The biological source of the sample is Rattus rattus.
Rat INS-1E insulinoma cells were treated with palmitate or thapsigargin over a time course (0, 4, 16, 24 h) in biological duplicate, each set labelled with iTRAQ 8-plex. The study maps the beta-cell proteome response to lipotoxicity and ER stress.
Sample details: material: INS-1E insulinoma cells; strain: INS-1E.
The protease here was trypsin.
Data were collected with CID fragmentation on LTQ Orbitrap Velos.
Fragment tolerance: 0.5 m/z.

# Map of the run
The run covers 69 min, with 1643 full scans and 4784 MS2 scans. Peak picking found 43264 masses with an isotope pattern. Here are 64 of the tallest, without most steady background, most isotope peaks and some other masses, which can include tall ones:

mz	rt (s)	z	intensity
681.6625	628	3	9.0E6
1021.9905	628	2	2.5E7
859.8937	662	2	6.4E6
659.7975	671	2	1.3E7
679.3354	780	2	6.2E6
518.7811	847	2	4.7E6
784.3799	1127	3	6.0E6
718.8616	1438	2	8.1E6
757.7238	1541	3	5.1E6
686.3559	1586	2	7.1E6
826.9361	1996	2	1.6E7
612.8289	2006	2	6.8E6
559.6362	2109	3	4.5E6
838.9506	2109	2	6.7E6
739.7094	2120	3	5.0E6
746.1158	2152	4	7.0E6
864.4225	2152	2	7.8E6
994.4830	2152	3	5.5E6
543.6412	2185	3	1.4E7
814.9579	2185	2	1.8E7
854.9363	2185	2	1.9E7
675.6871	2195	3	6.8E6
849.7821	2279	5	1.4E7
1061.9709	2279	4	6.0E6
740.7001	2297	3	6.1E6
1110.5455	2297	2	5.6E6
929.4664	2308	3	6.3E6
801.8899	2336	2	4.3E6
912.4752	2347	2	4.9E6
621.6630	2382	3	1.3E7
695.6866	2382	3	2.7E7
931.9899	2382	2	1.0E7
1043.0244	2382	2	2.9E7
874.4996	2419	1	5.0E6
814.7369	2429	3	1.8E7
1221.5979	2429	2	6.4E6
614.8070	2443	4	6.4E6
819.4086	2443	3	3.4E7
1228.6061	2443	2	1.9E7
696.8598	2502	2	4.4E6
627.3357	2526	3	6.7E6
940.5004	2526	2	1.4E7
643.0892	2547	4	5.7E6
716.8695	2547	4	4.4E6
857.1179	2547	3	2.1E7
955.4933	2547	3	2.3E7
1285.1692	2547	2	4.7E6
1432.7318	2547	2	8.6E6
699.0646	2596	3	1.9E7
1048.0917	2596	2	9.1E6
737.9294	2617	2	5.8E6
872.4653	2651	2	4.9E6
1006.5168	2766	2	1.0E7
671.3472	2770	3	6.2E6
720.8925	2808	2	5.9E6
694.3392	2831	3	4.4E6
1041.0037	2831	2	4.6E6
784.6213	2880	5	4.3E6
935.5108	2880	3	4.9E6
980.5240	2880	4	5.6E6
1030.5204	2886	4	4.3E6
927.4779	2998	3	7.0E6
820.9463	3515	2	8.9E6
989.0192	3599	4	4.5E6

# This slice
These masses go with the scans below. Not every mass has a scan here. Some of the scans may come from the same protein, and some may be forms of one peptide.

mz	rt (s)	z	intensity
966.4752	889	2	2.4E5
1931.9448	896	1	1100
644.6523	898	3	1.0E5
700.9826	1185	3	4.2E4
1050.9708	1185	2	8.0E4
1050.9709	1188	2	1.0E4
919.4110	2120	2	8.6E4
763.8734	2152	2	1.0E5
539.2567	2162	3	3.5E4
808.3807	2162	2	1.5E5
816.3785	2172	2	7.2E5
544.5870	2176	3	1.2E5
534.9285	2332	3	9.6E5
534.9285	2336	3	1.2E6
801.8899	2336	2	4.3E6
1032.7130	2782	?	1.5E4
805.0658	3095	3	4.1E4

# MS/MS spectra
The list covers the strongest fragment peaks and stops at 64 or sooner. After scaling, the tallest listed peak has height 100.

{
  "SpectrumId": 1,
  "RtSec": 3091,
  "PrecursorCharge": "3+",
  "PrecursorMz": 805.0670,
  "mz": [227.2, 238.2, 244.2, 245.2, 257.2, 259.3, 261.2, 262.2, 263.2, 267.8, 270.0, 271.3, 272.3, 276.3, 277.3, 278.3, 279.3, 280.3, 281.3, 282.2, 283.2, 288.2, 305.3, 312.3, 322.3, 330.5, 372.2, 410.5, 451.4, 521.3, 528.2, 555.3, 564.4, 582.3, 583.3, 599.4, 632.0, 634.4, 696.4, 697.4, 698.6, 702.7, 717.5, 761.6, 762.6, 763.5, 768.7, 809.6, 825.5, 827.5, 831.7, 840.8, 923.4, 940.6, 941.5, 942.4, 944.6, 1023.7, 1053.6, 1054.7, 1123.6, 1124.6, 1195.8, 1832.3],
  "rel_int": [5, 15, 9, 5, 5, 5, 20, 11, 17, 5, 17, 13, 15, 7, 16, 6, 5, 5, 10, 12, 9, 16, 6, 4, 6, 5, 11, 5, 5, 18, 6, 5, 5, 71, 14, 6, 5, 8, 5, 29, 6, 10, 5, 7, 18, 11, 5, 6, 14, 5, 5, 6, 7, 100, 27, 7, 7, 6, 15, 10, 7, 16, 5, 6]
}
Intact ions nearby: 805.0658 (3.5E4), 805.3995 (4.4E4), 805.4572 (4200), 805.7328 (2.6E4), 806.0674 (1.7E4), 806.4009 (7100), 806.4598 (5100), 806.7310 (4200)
Assignments: none made
Suggested sequence: no confident match

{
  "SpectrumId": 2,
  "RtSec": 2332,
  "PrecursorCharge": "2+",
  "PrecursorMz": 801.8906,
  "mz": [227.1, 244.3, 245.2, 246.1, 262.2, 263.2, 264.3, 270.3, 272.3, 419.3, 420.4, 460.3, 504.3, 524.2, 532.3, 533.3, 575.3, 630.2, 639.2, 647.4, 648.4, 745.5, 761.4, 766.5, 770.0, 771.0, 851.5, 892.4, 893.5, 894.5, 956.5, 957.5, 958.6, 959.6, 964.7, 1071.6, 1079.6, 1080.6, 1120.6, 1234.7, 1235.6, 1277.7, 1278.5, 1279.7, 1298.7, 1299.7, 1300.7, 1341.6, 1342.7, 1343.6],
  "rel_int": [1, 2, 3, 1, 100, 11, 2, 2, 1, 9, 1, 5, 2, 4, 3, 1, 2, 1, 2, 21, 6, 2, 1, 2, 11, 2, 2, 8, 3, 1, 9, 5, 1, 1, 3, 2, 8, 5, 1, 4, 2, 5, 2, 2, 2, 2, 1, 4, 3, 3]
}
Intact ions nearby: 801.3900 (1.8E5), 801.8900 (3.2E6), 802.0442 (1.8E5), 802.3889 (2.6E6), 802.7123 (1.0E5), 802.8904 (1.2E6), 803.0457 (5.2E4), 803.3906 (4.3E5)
Assignments: 262.2: y2 +SR, 524.2: y4 +M[+15.9949]D, 956.5: y8, 1071.6: y9 +D, 419.3: b1 +[+304.2054]-N, 532.3: b2 +L, 647.4: b3 +D, 851.5: b5 +FG, 964.7: b6 +I, 1079.6: b7 +D, 1341.6: b9 +M[+15.9949]D, 245.2: y2-NH3, 504.3: a2, 420.4: b1 iso1, 533.3: b2 iso1, 648.4: b3 iso1, 957.5: y8 iso1, 1080.6: b7 iso1, 1342.7: b9 iso1
Suggested sequence: [+304.2054]-NLDFGIDM[+15.9949]DSR - 0.99
From: ATP-binding cassette sub-family F member 1 (Abcf1, Q6MG08, Rattus norvegicus)

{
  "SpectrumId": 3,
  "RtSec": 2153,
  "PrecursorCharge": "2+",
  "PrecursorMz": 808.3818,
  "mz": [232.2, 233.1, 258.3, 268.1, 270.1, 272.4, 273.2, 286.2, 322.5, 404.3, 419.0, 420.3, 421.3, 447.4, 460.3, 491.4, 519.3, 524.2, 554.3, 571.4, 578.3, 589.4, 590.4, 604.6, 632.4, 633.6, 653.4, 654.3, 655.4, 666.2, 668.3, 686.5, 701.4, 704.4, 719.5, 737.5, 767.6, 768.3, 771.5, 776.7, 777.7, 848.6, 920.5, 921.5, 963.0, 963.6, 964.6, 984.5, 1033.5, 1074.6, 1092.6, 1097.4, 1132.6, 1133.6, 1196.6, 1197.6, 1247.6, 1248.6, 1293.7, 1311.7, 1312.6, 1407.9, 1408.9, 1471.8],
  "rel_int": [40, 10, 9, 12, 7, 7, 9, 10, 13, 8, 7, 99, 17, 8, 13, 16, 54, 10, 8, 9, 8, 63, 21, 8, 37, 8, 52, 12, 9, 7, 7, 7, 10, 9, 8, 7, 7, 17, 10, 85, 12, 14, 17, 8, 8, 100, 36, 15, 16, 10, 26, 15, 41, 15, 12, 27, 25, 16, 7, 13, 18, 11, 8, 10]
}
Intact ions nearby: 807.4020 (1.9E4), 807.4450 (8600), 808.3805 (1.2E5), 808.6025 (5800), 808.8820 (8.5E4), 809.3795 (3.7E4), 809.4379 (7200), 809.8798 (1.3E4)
Assignments: 524.2: y3 +W[+15.9949]M[+15.9949]R, 653.4: y4 +E, 768.3: y5 +D, 984.5: y7 +SE, 1097.4: y8 +L, 1196.6: y9 +V, 420.3: b1 +[+304.2054]-D, 519.3: b2 +V, 632.4: b3 +L, 719.5: b4 +S, 848.6: b5 +E, 963.6: b6 +D, 1092.6: b7 +E, 701.4: b4-H2O, 1074.6: b7-H2O, 491.4: a2, 421.3: b1 iso1, 633.6: b3 iso1, 654.3: y4 iso1, 964.6: b6 iso1
Suggested sequence: [+304.2054]-DVLSEDEW[+15.9949]M[+15.9949]R - 0.90
From: Secretogranin-2 (Scg2, P10362, Rattus norvegicus)

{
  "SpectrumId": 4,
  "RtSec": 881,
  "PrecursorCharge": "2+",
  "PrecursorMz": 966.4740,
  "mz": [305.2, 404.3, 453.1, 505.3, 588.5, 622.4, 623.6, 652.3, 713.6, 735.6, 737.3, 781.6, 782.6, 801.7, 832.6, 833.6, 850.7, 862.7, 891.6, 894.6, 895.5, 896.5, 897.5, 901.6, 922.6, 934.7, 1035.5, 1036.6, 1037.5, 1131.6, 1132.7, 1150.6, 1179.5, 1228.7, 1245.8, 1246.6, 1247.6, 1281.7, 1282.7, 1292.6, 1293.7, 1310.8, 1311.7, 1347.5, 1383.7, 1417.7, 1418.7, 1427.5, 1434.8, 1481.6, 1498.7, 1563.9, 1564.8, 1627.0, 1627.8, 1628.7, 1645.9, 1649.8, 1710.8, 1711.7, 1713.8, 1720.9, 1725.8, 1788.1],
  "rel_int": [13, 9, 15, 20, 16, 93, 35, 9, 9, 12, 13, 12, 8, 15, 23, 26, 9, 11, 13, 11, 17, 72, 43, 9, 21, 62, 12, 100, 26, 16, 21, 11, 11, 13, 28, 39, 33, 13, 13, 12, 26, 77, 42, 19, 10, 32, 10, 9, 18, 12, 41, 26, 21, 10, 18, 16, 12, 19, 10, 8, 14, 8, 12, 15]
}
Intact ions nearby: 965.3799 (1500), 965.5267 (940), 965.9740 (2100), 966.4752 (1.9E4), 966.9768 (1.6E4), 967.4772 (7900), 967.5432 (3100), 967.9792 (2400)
Assignments: 622.4: y3 +GNK[+304.2054], 737.3: y4 +D, 1036.6: y7 +GEI, 1498.7: y11, 505.3: b2 +[+304.2054]-EA, 652.3: b3 +M[+15.9949], 781.6: b4 +E, 896.5: b5 +D, 1310.8: b9, 1481.6: b11 +GN, 832.6: y5-H2O, 833.6: y5-NH3, 1292.6: b9-H2O, 623.6: y3 iso1, 782.6: b4 iso1, 897.5: b5 iso1, 1037.5: y7 iso1, 1311.7: b9 iso1
Suggested sequence: [+304.2054]-EAM[+15.9949]EDGEIDGNK[+304.2054] - 0.99
From: Nucleolin (Ncl, P13383, Rattus norvegicus)

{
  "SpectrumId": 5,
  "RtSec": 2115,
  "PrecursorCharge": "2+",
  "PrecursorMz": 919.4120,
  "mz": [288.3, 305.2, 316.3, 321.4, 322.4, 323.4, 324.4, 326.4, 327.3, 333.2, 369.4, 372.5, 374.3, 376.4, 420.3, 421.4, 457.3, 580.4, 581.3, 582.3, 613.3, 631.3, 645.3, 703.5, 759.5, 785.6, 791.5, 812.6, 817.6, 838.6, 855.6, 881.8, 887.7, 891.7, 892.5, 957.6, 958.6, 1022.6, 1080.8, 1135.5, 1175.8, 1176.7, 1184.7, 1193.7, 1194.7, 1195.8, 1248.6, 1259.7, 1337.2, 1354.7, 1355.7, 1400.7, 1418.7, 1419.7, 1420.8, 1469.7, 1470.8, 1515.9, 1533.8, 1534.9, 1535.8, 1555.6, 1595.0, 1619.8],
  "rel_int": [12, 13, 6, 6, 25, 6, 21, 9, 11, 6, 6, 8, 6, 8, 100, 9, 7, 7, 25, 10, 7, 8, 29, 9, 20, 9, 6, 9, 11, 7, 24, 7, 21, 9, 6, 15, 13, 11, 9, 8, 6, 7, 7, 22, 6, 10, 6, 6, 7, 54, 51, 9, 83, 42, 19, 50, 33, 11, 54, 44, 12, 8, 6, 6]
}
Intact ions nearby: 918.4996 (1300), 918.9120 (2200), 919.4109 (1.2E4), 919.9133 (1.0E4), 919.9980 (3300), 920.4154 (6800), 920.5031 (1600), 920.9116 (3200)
Assignments: 322.4: y2 +M[+15.9949]R, 645.3: y4 +C[+57.0215]Y, 1135.5: y8, 1248.6: y9 +L, 1418.7: y11 +GL, 420.3: b1 +[+304.2054]-N[+0.9840], 703.5: b4 +GLL, 817.6: b5 +N, 1193.7: b8 +C[+57.0215]TD, 305.2: y2-NH3, 1400.7: y11-H2O, 1175.8: b8-H2O, 1176.7: b8-NH3, 421.4: b1 iso1, 1194.7: b8 iso1, 1419.7: y11 iso1
Suggested sequence: [+304.2054]-N[+0.9840]GLLNC[+57.0215]TDC[+57.0215]YM[+15.9949]R - 0.99
From: LIM and calponin homology domains 1 (Limch1, A0A8I5XVC5, Rattus norvegicus)

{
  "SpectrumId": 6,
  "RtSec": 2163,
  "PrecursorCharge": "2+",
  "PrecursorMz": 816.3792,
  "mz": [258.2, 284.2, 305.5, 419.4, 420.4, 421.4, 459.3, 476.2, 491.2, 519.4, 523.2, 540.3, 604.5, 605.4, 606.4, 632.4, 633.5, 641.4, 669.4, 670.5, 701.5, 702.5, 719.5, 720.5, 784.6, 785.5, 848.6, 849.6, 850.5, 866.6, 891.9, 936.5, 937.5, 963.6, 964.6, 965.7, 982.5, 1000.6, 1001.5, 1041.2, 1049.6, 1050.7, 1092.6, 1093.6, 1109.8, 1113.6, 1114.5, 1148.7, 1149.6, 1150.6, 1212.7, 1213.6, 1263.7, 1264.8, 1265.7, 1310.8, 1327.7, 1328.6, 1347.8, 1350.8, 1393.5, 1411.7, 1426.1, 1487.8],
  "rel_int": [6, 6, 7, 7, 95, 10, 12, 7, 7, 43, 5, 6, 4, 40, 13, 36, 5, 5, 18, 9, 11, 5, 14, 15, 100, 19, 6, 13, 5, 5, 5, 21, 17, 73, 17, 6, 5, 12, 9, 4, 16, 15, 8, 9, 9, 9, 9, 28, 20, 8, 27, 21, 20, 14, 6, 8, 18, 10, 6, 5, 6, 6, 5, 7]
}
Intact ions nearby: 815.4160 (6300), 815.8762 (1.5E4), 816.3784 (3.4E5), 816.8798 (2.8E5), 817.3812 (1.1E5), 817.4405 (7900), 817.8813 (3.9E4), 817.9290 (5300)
Relative to scan 3, this peptide measures about 15.99 Da heavier. Recurring here: that scan's b1, b2, b3, b4, b5, b6 and b7. Moved by the same mass: scan 3's y3 to 540.3, y4 to 669.4, y5 to 784.6, y7 to 1000.6, y8 to 1113.6.
Assignments: 540.3: y3 +W[+31.9898]M[+15.9949]R, 669.4: y4 +E, 784.6: y5 +D, 1000.6: y7 +SE, 1113.6: y8 +L, 1212.7: y9 +V, 420.4: b1 +[+304.2054]-D, 519.4: b2 +V, 632.4: b3 +L, 719.5: b4 +S, 848.6: b5 +E, 963.6: b6 +D, 1092.6: b7 +E, 1310.8: b8 +W[+31.9898], 982.5: y7-H2O, 701.5: b4-H2O, 604.5: a3, 421.4: b1 iso1, 633.5: b3 iso1, 670.5: y4 iso1, 785.5: y5 iso1, 964.6: b6 iso1, 1001.5: y7 iso1, 1213.6: y9 iso1
Suggested sequence: [+304.2054]-DVLSEDEW[+31.9898]M[+15.9949]R - 0.90
From: Secretogranin-2 (Scg2, P10362, Rattus norvegicus)

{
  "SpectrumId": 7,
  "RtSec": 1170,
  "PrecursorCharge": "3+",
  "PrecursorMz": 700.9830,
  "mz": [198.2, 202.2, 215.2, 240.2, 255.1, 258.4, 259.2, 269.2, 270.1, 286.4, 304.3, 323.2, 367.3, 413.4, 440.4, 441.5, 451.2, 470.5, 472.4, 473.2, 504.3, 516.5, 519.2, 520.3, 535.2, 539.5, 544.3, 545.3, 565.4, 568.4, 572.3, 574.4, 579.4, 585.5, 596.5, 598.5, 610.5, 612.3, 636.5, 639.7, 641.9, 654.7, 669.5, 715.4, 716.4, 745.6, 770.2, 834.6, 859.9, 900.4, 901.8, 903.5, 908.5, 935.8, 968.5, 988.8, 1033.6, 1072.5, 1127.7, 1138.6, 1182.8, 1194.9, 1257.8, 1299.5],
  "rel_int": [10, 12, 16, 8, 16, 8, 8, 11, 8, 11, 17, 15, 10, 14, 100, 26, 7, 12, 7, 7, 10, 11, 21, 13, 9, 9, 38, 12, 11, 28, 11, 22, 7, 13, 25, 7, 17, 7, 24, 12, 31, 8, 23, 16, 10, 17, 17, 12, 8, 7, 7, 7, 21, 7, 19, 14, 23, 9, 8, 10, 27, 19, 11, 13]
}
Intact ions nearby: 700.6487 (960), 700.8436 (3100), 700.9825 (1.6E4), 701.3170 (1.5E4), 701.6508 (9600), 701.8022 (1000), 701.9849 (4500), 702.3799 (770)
Assignments: 440.4: y4, 568.4: y5 +Q, 715.4: y6 +F, 1127.7: y12, 908.5: y19^2, 516.5: b11^2, 544.3: b12^2 +G, 1299.5: b15 +GPG, 900.4: b9-NH3, 441.5: y4 iso1
Suggested sequence: [+42.0106]-ADGDSGSERGGGGPGSFQPAPR - 0.90
From: Transcriptional regulator protein Pur-beta (Purb, Q68A21, Rattus norvegicus)

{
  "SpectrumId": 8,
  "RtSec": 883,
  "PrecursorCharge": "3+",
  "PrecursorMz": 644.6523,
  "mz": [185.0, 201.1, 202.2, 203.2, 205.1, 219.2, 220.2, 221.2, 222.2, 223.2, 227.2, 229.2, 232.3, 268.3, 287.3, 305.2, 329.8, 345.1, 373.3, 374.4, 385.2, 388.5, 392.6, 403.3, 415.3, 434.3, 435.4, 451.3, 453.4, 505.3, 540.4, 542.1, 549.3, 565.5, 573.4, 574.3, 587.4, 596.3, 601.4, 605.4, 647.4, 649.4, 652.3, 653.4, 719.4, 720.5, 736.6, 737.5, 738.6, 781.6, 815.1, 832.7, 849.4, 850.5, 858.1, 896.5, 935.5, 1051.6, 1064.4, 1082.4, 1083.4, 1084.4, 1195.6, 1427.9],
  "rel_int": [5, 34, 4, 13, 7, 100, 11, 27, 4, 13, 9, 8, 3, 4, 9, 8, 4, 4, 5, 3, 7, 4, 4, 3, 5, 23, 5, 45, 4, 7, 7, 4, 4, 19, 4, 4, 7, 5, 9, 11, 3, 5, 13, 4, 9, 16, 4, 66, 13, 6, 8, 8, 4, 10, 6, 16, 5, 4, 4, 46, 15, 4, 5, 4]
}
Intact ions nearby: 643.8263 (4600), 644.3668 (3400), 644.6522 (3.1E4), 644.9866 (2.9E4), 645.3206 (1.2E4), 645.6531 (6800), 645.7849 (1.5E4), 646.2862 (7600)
Same neutral mass as scan 4, at another charge and at about the same time. The peaks in common include scan 4's b2, b3, b4, b5 and y4.
Assignments: 451.3: y1 +K[+304.2054], 565.5: y2 +N, 737.5: y4 +DG, 850.5: y5 +I, 1427.9: y10, 434.3: b1 +[+304.2054]-E, 505.3: b2 +A, 652.3: b3 +M[+15.9949], 781.6: b4 +E, 896.5: b5 +D, 1082.4: b7 +GE, 542.1: b7^2, 1195.6: b8 +I, 605.4: y3-NH3, 719.4: y4-H2O, 720.5: y4-NH3, 935.5: b6-H2O, 1064.4: b7-H2O, 435.4: b1 iso1, 653.4: b3 iso1, 738.6: y4 iso1, 1083.4: b7 iso1
Suggested sequence: [+304.2054]-EAM[+15.9949]EDGEIDGNK[+304.2054] - 0.99
From: Nucleolin (Ncl, P13383, Rattus norvegicus)

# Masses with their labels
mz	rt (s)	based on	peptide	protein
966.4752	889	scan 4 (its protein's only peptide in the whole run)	[+304.2054]-EAM[+15.9949]EDGEIDGNK[+304.2054]	Ncl (rests on one peptide)
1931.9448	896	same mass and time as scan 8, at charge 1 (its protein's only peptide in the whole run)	[+304.2054]-EAM[+15.9949]EDGEIDGNK[+304.2054]	Ncl (rests on one peptide)
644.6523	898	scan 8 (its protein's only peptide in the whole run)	[+304.2054]-EAM[+15.9949]EDGEIDGNK[+304.2054]	Ncl (rests on one peptide)
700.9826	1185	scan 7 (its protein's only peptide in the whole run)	[+42.0106]-ADGDSGSERGGGGPGSFQPAPR	Purb (rests on one peptide)
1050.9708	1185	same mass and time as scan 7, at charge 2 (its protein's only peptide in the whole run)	[+42.0106]-ADGDSGSERGGGGPGSFQPAPR	Purb (rests on one peptide)
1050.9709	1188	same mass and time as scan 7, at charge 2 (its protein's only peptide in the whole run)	[+42.0106]-ADGDSGSERGGGGPGSFQPAPR	Purb (rests on one peptide)
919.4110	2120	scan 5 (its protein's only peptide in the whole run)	[+304.2054]-N[+0.9840]GLLNC[+57.0215]TDC[+57.0215]YM[+15.9949]R	Limch1 (rests on one peptide)
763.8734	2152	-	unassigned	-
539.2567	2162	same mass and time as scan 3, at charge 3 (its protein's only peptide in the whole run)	[+304.2054]-DVLSEDEW[+15.9949]M[+15.9949]R	Scg2 (rests on one peptide)
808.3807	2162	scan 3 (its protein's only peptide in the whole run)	[+304.2054]-DVLSEDEW[+15.9949]M[+15.9949]R	Scg2 (rests on one peptide)
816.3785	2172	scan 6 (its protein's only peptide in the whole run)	[+304.2054]-DVLSEDEW[+31.9898]M[+15.9949]R	Scg2 (rests on one peptide)
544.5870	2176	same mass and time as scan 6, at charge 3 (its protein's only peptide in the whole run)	[+304.2054]-DVLSEDEW[+31.9898]M[+15.9949]R	Scg2 (rests on one peptide)
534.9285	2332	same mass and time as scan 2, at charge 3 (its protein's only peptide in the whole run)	[+304.2054]-NLDFGIDM[+15.9949]DSR	Abcf1 (rests on one peptide)
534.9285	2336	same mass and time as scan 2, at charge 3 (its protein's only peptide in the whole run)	[+304.2054]-NLDFGIDM[+15.9949]DSR	Abcf1 (rests on one peptide)
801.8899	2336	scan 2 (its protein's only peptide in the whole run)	[+304.2054]-NLDFGIDM[+15.9949]DSR	Abcf1 (rests on one peptide)
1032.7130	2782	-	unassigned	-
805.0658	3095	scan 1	unassigned	-